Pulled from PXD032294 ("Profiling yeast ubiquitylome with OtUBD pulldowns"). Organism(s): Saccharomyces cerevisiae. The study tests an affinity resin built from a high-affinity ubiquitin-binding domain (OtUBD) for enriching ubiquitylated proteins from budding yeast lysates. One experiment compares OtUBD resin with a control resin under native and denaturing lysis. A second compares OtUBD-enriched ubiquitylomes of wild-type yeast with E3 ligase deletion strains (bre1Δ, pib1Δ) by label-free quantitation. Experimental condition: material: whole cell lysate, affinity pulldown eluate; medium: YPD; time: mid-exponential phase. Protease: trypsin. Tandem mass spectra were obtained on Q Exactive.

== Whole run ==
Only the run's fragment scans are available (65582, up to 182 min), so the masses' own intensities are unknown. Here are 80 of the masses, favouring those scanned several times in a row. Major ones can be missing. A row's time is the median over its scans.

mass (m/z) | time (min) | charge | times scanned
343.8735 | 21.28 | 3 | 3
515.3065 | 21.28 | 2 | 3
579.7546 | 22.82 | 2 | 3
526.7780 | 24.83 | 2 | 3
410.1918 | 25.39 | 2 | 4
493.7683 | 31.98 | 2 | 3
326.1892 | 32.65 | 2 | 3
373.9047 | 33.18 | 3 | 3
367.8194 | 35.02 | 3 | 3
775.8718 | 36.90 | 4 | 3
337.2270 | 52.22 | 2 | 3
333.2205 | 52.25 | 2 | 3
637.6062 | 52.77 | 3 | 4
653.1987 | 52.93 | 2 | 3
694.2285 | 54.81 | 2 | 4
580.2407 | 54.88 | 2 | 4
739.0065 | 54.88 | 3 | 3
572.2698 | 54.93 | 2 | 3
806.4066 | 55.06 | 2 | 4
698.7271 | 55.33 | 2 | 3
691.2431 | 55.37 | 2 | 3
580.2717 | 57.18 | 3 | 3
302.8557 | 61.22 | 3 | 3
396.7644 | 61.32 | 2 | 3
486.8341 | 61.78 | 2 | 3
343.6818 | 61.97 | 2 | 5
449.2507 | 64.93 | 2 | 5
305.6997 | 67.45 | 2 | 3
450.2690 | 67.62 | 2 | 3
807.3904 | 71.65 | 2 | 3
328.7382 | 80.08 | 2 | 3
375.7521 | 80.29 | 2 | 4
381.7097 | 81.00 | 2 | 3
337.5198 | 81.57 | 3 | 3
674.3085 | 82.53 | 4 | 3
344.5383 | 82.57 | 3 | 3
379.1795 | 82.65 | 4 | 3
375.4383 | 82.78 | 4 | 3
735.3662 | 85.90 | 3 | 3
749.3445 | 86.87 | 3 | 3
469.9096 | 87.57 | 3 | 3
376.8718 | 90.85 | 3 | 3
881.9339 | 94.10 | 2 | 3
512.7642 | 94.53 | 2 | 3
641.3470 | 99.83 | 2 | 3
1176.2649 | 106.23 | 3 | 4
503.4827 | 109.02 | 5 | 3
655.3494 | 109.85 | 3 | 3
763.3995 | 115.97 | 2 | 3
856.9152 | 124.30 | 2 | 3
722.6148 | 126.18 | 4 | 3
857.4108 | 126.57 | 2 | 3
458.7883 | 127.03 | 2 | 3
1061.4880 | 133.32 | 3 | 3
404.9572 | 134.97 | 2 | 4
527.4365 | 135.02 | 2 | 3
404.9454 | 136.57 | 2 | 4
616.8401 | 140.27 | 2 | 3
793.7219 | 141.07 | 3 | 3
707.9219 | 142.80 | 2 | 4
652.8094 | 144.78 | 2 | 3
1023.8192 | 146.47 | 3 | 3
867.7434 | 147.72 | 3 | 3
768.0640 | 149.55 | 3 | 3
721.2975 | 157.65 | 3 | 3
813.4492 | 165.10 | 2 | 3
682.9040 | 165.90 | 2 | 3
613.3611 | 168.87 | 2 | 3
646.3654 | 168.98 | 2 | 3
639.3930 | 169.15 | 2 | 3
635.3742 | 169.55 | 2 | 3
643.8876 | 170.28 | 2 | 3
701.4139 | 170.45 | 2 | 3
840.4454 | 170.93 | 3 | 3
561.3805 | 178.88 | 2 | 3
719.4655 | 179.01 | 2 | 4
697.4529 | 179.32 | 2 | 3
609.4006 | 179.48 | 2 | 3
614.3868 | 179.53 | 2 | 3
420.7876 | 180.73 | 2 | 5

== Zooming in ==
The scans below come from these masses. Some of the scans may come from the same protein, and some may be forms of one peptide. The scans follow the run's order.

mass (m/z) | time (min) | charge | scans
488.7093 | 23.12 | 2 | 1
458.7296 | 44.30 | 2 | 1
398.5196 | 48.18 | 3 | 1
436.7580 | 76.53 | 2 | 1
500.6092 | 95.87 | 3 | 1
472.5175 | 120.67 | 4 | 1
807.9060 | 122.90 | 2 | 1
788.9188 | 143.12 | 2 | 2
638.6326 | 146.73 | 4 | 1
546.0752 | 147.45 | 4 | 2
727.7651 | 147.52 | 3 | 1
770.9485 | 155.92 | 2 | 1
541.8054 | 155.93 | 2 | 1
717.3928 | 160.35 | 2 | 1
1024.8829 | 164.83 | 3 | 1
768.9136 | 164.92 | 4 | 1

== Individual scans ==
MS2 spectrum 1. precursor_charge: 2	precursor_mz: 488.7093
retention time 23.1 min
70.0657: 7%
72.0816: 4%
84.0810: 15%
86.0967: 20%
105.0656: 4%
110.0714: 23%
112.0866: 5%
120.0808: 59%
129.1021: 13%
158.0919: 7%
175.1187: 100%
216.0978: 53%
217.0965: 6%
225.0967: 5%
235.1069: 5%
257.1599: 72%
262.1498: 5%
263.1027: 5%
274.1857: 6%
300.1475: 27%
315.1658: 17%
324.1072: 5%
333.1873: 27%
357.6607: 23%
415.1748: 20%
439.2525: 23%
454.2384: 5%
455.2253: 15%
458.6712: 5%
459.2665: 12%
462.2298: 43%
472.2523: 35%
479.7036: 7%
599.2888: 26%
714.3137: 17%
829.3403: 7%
Putative peptide: FDDHEASR, 99%
Interpreted peaks: 110.07 is imm(H), 112.09 is imm(R-NH3), 120.08 is imm(F), 158.09 is y1-NH3, 175.12 is y1, 235.11 is a2, 262.15 is y2, 263.10 is b2, 300.15 is y5++, 333.19 is y3, 357.66 is y6++, 415.17 is y7++, 462.23 is y4, 479.70 is precursor-H2O++, 599.29 is y5, 714.31 is y6, 829.34 is y7

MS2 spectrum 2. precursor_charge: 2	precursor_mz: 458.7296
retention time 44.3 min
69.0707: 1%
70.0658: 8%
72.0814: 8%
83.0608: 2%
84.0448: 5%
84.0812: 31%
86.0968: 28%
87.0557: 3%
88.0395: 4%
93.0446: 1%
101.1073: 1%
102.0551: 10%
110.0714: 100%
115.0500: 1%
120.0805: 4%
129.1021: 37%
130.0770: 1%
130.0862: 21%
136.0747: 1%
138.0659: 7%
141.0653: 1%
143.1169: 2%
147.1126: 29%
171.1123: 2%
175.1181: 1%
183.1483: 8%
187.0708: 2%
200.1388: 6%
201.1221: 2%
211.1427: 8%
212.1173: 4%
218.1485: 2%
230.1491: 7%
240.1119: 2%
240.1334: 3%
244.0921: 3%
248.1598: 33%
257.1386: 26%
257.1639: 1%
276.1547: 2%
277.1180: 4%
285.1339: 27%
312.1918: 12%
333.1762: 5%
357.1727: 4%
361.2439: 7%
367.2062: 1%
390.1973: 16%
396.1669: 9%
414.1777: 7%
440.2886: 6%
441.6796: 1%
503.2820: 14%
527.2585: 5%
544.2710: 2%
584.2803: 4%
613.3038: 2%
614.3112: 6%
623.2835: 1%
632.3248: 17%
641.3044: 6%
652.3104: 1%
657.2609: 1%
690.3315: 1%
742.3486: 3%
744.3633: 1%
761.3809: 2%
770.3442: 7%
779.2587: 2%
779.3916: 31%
Putative peptide: HFELGGEK, 99%
Interpreted peaks: 84.04 is imm(E-H2O), 84.08 is imm(K-NH3), 86.10 is imm(L/I), 87.06 is int GG-CO, 101.11 is imm(K), 102.06 is imm(E), 110.07 is imm(H), 115.05 is int GG, 120.08 is imm(F), 129.10 is y1-H2O, 130.09 is y1-NH3, 143.12 is int LG-CO, 147.11 is y1, 171.11 is int LG, 187.07 is int GE, 244.09 is int GGE, 257.14 is a2, 276.15 is y2, 277.12 is int FE, 285.13 is b2, 333.18 is y3, 390.20 is y4, 396.17 is b3-H2O, 414.18 is b3, 503.28 is y5, 527.26 is b4, 584.28 is b5, 613.30 is a6, 614.31 is y6-H2O, 632.32 is y6, 641.30 is b6, 742.35 is a7, 761.38 is y7-H2O, 770.34 is b7, 779.39 is y7

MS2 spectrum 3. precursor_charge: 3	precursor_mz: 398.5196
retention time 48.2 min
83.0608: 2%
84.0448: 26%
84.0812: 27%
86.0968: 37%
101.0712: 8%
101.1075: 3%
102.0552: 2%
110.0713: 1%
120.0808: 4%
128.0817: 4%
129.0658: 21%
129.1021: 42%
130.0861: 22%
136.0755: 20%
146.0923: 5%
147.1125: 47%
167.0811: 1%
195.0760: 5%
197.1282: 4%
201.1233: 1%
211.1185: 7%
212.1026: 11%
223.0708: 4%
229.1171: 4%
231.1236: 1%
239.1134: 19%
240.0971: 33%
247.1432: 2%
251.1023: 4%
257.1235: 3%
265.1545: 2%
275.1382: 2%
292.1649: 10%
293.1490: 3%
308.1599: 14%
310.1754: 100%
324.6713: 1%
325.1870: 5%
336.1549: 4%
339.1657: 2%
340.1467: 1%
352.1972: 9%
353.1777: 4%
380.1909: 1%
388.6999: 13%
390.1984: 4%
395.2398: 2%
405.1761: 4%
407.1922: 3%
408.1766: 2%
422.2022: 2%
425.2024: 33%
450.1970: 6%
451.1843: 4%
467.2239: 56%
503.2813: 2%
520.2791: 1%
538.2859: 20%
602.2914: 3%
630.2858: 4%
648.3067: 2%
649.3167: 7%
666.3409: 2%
Against scan 2, the neutral mass is about 277.09 Da heavier. The peaks in common include that scan's y1, y4 and y5.
Putative peptide: C(+45.99)KHFELGGEK, 90%
Interpreted peaks: 84.04 is imm(E-H2O), 84.08 is imm(K-NH3), 86.10 is imm(L/I), 101.11 is imm(K), 102.06 is imm(E), 110.07 is imm(H), 120.08 is imm(F), 129.10 is y1-H2O, 130.09 is y1-NH3, 147.11 is y1, 390.20 is y4, 451.18 is b8-NH3++, 503.28 is y5

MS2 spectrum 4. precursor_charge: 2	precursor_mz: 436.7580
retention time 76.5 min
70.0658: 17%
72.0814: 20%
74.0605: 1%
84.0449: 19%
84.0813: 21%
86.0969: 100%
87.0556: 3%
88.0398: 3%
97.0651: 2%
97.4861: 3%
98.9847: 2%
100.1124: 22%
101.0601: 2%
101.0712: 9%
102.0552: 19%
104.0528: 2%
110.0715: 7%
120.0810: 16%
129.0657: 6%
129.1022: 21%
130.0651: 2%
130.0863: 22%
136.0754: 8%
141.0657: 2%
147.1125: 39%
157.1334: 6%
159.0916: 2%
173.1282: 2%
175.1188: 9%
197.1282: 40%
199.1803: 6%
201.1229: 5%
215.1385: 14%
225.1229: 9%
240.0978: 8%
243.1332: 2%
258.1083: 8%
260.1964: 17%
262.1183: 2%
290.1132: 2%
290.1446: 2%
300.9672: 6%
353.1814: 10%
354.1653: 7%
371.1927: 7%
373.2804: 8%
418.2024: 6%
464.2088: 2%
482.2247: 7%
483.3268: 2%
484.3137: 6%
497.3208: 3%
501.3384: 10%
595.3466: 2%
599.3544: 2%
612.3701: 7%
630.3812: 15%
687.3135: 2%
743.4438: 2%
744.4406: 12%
Putative peptide: EIEQLLK, 45%; EIEQLIK, 45%
Leucine and isoleucine cannot be told apart here.
Interpreted peaks under the best match: 84.04 is imm(E-H2O), 84.08 is imm(K-NH3), 86.10 is imm(L/I), 101.07 is imm(Q), 102.06 is a1, 129.10 is y1-H2O, 130.09 is y1-NH3, 147.11 is y1, 215.14 is a2, 225.12 is b2-H2O, 240.10 is int EQ-H2O, 243.13 is b2, 258.11 is int EQ, 260.20 is y2, 353.18 is int IEQ-H2O, 354.17 is b3-H2O, 371.19 is int IEQ, 373.28 is y3, 482.22 is b4-H2O, 483.33 is y4-H2O, 484.31 is y4-NH3, 501.34 is y4, 612.37 is y5-H2O, 630.38 is y5

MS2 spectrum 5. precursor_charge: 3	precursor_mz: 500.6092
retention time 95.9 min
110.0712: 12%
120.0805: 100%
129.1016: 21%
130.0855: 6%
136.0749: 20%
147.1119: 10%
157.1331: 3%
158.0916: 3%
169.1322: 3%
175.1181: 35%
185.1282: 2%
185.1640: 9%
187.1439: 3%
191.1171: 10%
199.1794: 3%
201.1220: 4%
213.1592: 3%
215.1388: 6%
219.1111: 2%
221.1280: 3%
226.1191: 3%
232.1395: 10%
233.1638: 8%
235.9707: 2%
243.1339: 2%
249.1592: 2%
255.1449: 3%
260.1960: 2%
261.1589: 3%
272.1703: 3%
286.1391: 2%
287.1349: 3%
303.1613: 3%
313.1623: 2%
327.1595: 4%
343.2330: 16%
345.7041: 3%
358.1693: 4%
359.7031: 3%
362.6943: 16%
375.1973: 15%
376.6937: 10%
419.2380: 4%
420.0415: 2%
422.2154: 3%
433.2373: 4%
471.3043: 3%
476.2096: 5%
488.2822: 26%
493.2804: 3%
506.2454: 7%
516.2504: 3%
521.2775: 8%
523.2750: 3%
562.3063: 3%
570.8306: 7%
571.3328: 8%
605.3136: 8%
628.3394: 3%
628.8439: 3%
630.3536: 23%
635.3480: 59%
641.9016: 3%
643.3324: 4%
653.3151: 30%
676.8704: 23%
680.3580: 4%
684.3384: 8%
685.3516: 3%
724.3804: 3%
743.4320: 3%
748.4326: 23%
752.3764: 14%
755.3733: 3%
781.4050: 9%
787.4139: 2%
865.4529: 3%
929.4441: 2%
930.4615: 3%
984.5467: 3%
Putative peptide: FPDRHVIFLAER, 99%
Interpreted peaks: 110.07 is imm(H), 120.08 is imm(F), 157.13 is int LA-CO, 158.09 is y1-NH3, 175.12 is y1, 185.13 is int LA, 185.16 is int VI-CO, 213.16 is int VI, 233.16 is int IF-CO, 261.16 is int IF, 287.13 is y2-NH3, 327.16 is b5++, 358.17 is y3-NH3, 375.20 is y3, 376.69 is b6++, 433.24 is b7++, 488.28 is y4, 506.25 is int PDRH, 516.25 is b4, 570.83 is y9++, 571.33 is y9++ isotope, 605.31 is int PDRHV, 628.34 is y10++, 628.84 is y10++ isotope, 635.35 is y5, 653.32 is b5, 676.87 is y11++, 724.38 is a6, 748.43 is y6, 752.38 is b6, 865.45 is b7, 984.55 is y8

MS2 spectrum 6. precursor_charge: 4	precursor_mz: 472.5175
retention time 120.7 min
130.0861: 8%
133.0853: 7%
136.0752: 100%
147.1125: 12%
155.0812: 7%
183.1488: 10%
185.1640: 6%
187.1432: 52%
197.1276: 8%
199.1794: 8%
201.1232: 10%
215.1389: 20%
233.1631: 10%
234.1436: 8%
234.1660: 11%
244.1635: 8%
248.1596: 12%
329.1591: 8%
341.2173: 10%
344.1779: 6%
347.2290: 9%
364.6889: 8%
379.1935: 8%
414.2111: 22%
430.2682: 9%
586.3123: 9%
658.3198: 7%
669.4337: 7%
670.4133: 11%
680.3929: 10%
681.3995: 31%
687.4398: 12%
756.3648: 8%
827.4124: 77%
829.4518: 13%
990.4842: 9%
Putative peptide: RHSEFVAYPIQLVVTK, 99%
Interpreted peaks: 130.09 is y1-NH3, 136.08 is imm(Y), 147.11 is y1, 201.12 is int VT, 215.14 is y4-NH3++, 248.16 is y2, 329.16 is b5++, 341.22 is int QLV, 347.23 is y3, 414.21 is b7++, 669.43 is y6-H2O, 670.41 is y6-NH3, 687.44 is y6, 827.41 is b7, 990.48 is b8

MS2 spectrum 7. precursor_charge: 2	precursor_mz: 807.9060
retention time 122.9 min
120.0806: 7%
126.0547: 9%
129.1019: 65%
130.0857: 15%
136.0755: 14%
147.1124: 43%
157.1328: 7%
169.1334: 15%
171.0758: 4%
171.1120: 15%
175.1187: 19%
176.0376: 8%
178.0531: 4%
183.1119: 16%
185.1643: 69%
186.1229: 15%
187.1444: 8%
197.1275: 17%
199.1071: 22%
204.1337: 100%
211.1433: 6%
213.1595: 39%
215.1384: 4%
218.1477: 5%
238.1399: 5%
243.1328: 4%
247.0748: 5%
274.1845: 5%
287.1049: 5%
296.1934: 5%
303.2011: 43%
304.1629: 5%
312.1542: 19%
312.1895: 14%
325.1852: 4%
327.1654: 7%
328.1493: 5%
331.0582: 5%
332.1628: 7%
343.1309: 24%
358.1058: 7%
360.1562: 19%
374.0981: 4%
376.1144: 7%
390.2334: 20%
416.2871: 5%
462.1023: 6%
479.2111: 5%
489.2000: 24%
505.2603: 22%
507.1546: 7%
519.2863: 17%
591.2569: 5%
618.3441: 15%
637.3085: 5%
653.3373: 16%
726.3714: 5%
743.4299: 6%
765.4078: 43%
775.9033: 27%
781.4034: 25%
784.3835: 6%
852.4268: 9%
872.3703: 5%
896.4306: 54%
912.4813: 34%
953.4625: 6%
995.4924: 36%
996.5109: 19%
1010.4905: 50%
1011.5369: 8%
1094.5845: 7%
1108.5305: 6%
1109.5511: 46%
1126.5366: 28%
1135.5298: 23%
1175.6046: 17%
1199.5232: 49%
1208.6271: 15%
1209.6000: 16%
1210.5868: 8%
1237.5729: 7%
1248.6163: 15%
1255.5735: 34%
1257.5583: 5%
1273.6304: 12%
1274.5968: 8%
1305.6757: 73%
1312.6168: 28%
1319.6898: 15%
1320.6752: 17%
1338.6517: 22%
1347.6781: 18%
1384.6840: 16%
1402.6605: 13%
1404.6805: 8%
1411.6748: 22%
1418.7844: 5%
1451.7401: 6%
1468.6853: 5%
Putative peptide: VLEDM(+15.99)VFPTEIVGK + a sodium ion in place of a proton (+21.982 Da) (site open), 90%
Interpreted peaks: 120.08 is imm(F), 129.10 is y1-H2O, 130.09 is y1-NH3, 147.11 is y1, 185.16 is a2, 186.12 is y2-H2O, 204.13 is y2, 213.16 is b2, 303.20 is y3, 416.29 is y4, 637.31 is y11++, 765.41 is y7, 775.90 is precursor-CH4SO++, 912.48 is y8, 1011.54 is y9, 1094.58 is y10-CH4SO, 1135.53 is b10-CH4SO, 1199.52 is b10, 1248.62 is b11-CH4SO, 1312.62 is b11, 1338.65 is y12-CH4SO, 1347.68 is b12-CH4SO, 1402.66 is y12, 1411.67 is b12, 1451.74 is y13-CH4SO, 1468.69 is b13

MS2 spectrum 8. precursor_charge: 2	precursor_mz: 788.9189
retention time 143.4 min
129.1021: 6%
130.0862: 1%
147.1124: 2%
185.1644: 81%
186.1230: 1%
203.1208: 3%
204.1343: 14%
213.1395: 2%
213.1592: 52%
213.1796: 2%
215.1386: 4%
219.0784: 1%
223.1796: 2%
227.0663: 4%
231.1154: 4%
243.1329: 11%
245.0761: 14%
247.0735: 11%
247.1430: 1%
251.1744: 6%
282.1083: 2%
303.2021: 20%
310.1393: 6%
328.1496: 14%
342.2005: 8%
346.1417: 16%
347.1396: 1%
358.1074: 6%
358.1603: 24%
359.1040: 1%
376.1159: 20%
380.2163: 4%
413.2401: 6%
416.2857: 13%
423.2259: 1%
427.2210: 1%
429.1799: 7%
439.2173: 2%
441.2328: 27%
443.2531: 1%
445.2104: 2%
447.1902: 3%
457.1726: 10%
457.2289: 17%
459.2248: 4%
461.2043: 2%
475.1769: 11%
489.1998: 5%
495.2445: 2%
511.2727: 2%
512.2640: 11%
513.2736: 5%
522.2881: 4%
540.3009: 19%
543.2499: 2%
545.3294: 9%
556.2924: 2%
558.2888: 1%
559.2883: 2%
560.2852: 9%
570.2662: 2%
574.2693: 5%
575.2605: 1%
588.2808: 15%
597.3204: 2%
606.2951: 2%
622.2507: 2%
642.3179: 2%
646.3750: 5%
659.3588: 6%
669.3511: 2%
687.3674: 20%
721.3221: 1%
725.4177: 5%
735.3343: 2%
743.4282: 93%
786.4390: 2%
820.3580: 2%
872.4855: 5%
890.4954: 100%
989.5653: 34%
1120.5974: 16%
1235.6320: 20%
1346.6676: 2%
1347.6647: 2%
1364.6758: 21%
Against scan 7, the neutral mass is about 37.97 Da lighter. The peaks in common include that scan's b2, y1, y2, y3 and y4. Shifted by that mass: scan 7's y12 to 1364.68.
Putative peptide: VLEDMVFPTEIVGK, 99%
Interpreted peaks: 129.10 is y1-H2O, 130.09 is y1-NH3, 147.11 is y1, 185.16 is a2, 186.12 is y2-H2O, 203.12 is int MV-CO, 204.13 is y2, 213.16 is b2, 215.14 is int LE-CO, 219.08 is int DM-CO, 227.07 is int ED-H2O, 231.12 is int MV, 243.13 is int LE, 245.08 is int ED, 247.07 is int DM, 247.14 is int VF, 303.20 is y3, 310.14 is int PTE-H2O, 328.15 is int PTE, 342.20 is b3, 346.14 is int DMV, 358.11 is int EDM-H2O, 358.16 is int LED, 376.12 is int EDM, 416.29 is y4, 439.22 is b4-H2O, 441.23 is int PTEI, 457.23 is b4, 489.20 is int LEDM, 540.30 is int PTEIV, 545.33 is y5, 597.32 is int PTEIVG, 646.38 is y6, 725.42 is y7-H2O, 743.43 is y7, 872.49 is y8-H2O, 890.50 is y8, 989.57 is y9, 1120.60 is y10, 1235.63 is y11, 1346.67 is y12-H2O, 1347.66 is y12-H2O isotope, 1364.68 is y12

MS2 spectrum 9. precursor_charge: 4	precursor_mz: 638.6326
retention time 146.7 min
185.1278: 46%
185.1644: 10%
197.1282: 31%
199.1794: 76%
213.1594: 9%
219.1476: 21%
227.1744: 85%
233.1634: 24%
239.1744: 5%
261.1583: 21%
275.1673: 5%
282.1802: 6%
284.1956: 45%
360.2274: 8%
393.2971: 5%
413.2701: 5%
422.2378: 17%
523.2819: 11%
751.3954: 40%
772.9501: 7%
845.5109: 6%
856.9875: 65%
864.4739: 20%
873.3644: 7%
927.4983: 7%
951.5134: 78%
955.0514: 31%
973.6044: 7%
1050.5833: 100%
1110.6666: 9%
Putative peptide: ALVLFVPVPALSAYHKVQTKLTR, 90%
Interpreted peaks: 185.13 is b2, 282.18 is int PAL, 284.20 is b3, 360.23 is int VLF, 772.95 is y13++, 845.51 is y7, 856.99 is y15++, 955.05 is y17++, 973.60 is y8, 1110.67 is y9

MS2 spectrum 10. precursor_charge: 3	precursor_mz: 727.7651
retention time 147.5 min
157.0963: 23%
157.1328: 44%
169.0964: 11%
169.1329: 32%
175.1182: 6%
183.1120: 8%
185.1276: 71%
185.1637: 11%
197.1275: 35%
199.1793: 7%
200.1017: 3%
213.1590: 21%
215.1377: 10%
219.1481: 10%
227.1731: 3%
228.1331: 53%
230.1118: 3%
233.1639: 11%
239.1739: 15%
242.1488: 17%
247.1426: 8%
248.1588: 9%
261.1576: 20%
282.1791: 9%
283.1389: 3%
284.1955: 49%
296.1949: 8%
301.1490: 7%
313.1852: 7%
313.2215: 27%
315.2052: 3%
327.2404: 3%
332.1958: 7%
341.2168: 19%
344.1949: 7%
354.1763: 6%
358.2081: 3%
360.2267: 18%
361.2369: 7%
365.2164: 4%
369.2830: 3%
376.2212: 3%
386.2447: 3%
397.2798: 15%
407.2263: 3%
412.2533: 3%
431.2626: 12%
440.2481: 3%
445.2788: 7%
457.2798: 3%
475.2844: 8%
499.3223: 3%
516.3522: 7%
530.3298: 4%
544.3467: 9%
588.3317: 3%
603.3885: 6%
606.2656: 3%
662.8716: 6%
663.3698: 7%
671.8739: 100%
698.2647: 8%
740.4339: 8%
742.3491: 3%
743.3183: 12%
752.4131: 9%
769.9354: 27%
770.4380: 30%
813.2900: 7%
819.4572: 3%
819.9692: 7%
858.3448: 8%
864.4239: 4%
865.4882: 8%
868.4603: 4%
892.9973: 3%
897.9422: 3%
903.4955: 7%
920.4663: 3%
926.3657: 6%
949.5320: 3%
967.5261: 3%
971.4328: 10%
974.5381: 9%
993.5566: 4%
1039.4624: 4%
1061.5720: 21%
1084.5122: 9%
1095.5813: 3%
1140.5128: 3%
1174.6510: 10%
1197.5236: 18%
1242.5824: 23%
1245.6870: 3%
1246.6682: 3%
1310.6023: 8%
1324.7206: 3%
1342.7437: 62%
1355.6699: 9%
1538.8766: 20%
Against scan 9, the neutral mass is about 370.23 Da lighter. The peaks in common include that scan's b2 and b3. Moved by the same mass, divided by the ion's charge: that scan's y7 to 475.28 (y4 here), y9 to 740.43 (y6 here), y15++ to 671.87 (y12++ here), y17++ to 769.94 (y14++ here).
Putative peptide: ALVLFVPVPALSAYHKVQTK, 99%
Interpreted peaks: 157.13 is a2, 169.10 is int PA, 169.13 is int VP-CO, 185.13 is b2, 185.16 is int LV-CO, 197.13 is int VP, 213.16 is int LV, 219.15 is int FV-CO, 228.13 is int VQ, 230.11 is int QT, 233.16 is int LF-CO, 247.14 is int FV, 248.16 is y2, 261.16 is int LF, 282.18 is int PAL, 284.20 is b3, 296.19 is int VPV, 344.19 is int FVP, 358.21 is y3-H2O, 360.23 is int VLF, 365.22 is int PVPA, 369.28 is a4, 376.22 is y3, 397.28 is b4, 440.25 is int PALSA, 457.28 is y4-H2O, 475.28 is y4, 516.35 is a5, 544.35 is b5, 662.87 is y12-H2O++, 663.37 is y12-NH3++, 671.87 is y12++, 740.43 is y6, 769.94 is y14++, 770.44 is y14++ isotope, 819.46 is y15++, 893.00 is y16++, 903.50 is y7, 949.53 is y17++, 974.54 is y8, 1061.57 is y9, 1174.65 is y10, 1245.69 is y11, 1324.72 is y12-H2O, 1342.74 is y12, 1538.88 is y14

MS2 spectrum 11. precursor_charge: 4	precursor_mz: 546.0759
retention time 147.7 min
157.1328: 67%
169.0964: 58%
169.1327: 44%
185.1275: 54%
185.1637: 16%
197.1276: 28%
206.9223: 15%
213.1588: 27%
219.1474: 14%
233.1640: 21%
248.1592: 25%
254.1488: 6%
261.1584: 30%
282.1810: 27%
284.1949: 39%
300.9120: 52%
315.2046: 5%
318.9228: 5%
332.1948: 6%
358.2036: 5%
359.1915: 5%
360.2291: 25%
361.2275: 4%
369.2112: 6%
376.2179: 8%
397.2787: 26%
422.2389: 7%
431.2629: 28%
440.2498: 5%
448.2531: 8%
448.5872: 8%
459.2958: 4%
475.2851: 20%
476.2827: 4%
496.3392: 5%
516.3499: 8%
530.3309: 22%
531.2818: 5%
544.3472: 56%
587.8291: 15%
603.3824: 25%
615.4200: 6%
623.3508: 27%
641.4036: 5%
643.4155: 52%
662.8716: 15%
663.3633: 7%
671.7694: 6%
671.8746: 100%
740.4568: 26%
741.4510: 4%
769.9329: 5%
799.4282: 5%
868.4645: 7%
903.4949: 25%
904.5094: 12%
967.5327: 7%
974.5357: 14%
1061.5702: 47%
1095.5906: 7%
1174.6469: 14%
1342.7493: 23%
Same neutral mass as scan 10, at another charge and at about the same time. The peaks in common include that scan's y4, y7, y8, y9, y10, y12, y12++ and y14++.
Putative peptide: ALVLFVPVPALSAYHKVQTK, 99%
Interpreted peaks: 157.13 is a2, 169.10 is int PA, 169.13 is int VP-CO, 185.13 is b2, 185.16 is int LV-CO, 197.13 is int VP, 213.16 is int LV, 233.16 is int LF-CO, 248.16 is y2, 261.16 is int LF, 282.18 is int PAL, 284.19 is b3, 358.20 is y3-H2O, 359.19 is y3-NH3, 360.23 is int VLF, 369.21 is int PALS, 376.22 is y3, 397.28 is b4, 440.25 is int PALSA, 448.25 is y12+++, 448.59 is y12+++ isotope, 459.30 is int VLFV, 475.29 is y4, 516.35 is a5, 531.28 is y9++, 544.35 is b5, 587.83 is y10++, 603.38 is y5, 615.42 is a6, 623.35 is y11++, 643.42 is b6, 662.87 is y12-H2O++, 663.36 is y12-NH3++, 671.87 is y12++, 769.93 is y14++, 903.49 is y7, 974.54 is y8, 1061.57 is y9, 1174.65 is y10, 1342.75 is y12

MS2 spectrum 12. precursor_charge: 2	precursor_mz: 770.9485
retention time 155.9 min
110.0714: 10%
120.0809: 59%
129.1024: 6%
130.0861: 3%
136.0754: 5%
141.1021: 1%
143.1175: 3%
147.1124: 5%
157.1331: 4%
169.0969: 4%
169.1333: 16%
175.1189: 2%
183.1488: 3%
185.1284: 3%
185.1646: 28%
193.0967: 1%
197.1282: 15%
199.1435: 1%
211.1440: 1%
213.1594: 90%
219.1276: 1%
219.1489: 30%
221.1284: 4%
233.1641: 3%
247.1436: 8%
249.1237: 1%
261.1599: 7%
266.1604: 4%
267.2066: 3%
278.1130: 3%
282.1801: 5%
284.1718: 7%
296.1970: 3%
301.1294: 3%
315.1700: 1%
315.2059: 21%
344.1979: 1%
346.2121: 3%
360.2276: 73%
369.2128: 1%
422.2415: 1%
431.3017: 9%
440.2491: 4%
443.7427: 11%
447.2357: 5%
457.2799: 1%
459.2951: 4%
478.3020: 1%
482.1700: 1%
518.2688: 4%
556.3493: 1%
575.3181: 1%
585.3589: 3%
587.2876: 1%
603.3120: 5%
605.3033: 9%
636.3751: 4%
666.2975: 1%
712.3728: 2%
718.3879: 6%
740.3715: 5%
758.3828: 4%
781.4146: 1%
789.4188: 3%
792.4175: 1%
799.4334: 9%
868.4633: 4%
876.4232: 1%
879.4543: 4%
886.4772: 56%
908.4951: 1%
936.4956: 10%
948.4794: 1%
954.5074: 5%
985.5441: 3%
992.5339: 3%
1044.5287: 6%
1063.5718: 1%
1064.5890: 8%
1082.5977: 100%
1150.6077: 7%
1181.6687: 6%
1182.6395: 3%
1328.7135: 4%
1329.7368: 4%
Putative peptide: VLFVPVPALSAYHK, 99%
Interpreted peaks: 110.07 is imm(H), 120.08 is imm(F), 129.10 is y1-H2O, 130.09 is y1-NH3, 136.08 is imm(Y), 141.10 is int PA-CO, 147.11 is y1, 157.13 is int AL-CO, 169.10 is int PA, 169.13 is int VP-CO, 185.13 is int AL, 185.16 is a2, 197.13 is int VP, 213.16 is b2, 219.15 is int FV-CO, 233.16 is int LF-CO, 247.14 is int FV, 261.16 is int LF, 266.16 is y2-H2O, 282.18 is int PAL, 284.17 is y2, 296.20 is int VPV, 301.13 is int YH, 344.20 is int FVP, 360.23 is b3, 369.21 is int PALS, 431.30 is a4, 440.25 is int PALSA, 443.74 is y8++, 447.24 is y3, 457.28 is int LFVP, 459.30 is b4, 478.30 is int PVPAL, 518.27 is y4, 556.35 is b5, 587.29 is y5-H2O, 603.31 is int PALSAY, 605.30 is y5, 718.39 is y6, 789.42 is y7, 868.46 is y8-H2O, 886.48 is y8, 985.54 is y9, 1064.59 is y10-H2O, 1082.60 is y10, 1181.67 is y11

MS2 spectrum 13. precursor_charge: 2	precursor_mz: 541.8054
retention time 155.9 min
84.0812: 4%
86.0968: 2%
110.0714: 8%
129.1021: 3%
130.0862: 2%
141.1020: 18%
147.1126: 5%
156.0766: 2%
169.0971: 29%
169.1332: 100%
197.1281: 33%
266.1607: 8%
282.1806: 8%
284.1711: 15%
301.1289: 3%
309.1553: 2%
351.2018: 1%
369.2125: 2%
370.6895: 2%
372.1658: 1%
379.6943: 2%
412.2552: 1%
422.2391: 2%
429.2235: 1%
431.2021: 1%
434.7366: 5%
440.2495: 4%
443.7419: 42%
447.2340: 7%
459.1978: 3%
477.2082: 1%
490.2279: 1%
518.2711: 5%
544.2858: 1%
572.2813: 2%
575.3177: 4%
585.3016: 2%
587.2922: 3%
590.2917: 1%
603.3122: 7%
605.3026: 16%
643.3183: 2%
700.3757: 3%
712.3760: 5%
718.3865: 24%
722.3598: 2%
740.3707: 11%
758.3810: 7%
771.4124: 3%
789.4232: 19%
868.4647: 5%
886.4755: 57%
Relative to scan 12, the neutral mass is about 458.29 Da lighter. Shared peaks include that scan's y2, y3, y4, y5, y6, y7, y8 and y8++.
Putative peptide: PVPALSAYHK, 99%
Interpreted peaks: 84.08 is imm(K-NH3), 86.10 is imm(L/I), 110.07 is imm(H), 129.10 is y1-H2O, 130.09 is y1-NH3, 141.10 is int PA-CO, 147.11 is y1, 169.10 is int PA, 169.13 is a2, 197.13 is b2, 266.16 is y2-H2O, 282.18 is int PAL, 284.17 is y2, 301.13 is int YH, 369.21 is int PALS, 372.17 is int AYH, 429.22 is y3-H2O, 434.74 is y8-H2O++, 440.25 is int PALSA, 443.74 is y8++, 447.23 is y3, 459.20 is int SAYH, 518.27 is y4, 587.29 is y5-H2O, 603.31 is int PALSAY, 605.30 is y5, 700.38 is y6-H2O, 718.39 is y6, 771.41 is y7-H2O, 789.42 is y7, 868.46 is y8-H2O, 886.48 is y8

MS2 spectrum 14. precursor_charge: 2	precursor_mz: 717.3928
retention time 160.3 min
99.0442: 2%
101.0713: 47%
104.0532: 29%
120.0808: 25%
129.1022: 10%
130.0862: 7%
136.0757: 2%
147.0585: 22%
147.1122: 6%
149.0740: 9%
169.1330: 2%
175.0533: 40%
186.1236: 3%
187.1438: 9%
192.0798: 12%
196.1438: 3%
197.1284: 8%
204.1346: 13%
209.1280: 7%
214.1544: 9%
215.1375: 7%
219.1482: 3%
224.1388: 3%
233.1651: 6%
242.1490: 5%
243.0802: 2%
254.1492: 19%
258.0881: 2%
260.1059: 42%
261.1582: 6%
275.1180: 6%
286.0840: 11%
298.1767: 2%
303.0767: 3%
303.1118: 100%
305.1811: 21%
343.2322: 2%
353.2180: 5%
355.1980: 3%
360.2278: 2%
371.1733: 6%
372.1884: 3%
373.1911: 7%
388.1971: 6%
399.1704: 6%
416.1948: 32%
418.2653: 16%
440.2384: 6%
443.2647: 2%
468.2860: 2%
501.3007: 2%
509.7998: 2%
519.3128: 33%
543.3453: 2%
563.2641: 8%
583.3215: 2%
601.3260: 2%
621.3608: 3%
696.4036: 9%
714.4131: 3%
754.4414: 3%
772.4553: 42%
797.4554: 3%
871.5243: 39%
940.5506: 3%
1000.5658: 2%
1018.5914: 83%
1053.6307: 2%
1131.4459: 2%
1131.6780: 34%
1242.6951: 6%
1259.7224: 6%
Putative peptide: none found

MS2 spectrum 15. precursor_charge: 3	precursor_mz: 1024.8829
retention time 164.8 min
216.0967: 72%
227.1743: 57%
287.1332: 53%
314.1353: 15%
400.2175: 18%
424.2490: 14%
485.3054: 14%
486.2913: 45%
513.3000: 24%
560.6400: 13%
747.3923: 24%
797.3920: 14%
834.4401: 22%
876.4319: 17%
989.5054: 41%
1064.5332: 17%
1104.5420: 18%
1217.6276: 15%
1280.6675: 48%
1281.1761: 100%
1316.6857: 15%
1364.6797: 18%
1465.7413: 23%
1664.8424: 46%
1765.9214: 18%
Putative peptide: ILSQAPSELELQVAKTFIDLESSSPELK, 90%
Interpreted peaks: 216.10 is int SQ, 227.17 is b2, 287.13 is int SQA, 314.14 is int PSE, 400.22 is int LSQA, 424.25 is b4-H2O, 485.31 is a5, 486.29 is y4, 513.30 is b5, 747.39 is y7, 876.43 is y8, 989.51 is y9, 1104.54 is y10, 1217.63 is y11, 1280.67 is y23++, 1281.18 is y23++ isotope, 1364.68 is y12, 1465.74 is y13, 1664.84 is y15

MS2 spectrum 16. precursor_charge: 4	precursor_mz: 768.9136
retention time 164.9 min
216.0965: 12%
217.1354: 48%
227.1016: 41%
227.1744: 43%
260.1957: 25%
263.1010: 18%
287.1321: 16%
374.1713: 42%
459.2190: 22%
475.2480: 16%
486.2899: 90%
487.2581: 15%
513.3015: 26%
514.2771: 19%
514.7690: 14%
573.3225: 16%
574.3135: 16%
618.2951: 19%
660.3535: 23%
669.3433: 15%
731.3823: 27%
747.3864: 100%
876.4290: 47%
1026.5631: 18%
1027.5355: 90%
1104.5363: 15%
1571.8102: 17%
Same neutral mass as scan 15, in a different charge state and at about the same time. Recurring here: that scan's b2, b5, y4, y7, y8 and y10.
Putative peptide: ILSQAPSELELQVAKTFIDLESSSPELK, 90%
Interpreted peaks: 216.10 is int SQ, 227.10 is int PE, 227.17 is b2, 260.20 is y2, 287.13 is int SQA, 486.29 is y4, 513.30 is b5, 573.32 is y5, 660.35 is y6, 669.34 is int PSELEL, 747.39 is y7, 876.43 is y8, 1104.54 is y10

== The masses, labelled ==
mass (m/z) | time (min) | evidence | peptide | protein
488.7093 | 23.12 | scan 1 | FDDHEASR | NEW1
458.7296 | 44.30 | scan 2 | HFELGGEK | RPL42A
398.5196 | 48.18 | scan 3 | C(+45.99)KHFELGGEK | RPL42A
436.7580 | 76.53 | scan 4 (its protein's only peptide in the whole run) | EIEQLLK (I or L uncertain) | ADH7 (rests on one peptide)
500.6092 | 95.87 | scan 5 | FPDRHVIFLAER | RPS7B
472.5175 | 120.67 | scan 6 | RHSEFVAYPIQLVVTK | HSP82
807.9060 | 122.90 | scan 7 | VLEDM(+15.99)VFPTEIVGK with a sodium ion in place of a proton (+21.982 Da); the site is not settled | RPS7B
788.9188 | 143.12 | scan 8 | VLEDMVFPTEIVGK | RPS7B
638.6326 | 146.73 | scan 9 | ALVLFVPVPALSAYHKVQTKLTR | RPS7B
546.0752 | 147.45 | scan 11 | ALVLFVPVPALSAYHKVQTK | RPS7B
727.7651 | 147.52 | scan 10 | ALVLFVPVPALSAYHKVQTK | RPS7B
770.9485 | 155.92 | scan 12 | VLFVPVPALSAYHK | RPS7B
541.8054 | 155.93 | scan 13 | PVPALSAYHK | RPS7B
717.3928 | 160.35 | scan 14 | unassigned | -
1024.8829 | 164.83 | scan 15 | ILSQAPSELELQVAKTFIDLESSSPELK | RPS7B
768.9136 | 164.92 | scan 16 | ILSQAPSELELQVAKTFIDLESSSPELK | RPS7B

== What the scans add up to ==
- Scans 2 and 3: 2 peptides of Large ribosomal subunit protein eL42A (RPL42A, P0CX27). These scans cover residues 88-97 of its 106 residues.
- Scans 5, 7, 8, 9, 10, 11, 12, 13, 15 and 16: 7 peptides of Small ribosomal subunit protein eS7B (RPS7B, P48164). These scans cover residues 8-35, 57-79, 85-96 and 125-138 of its 190 residues.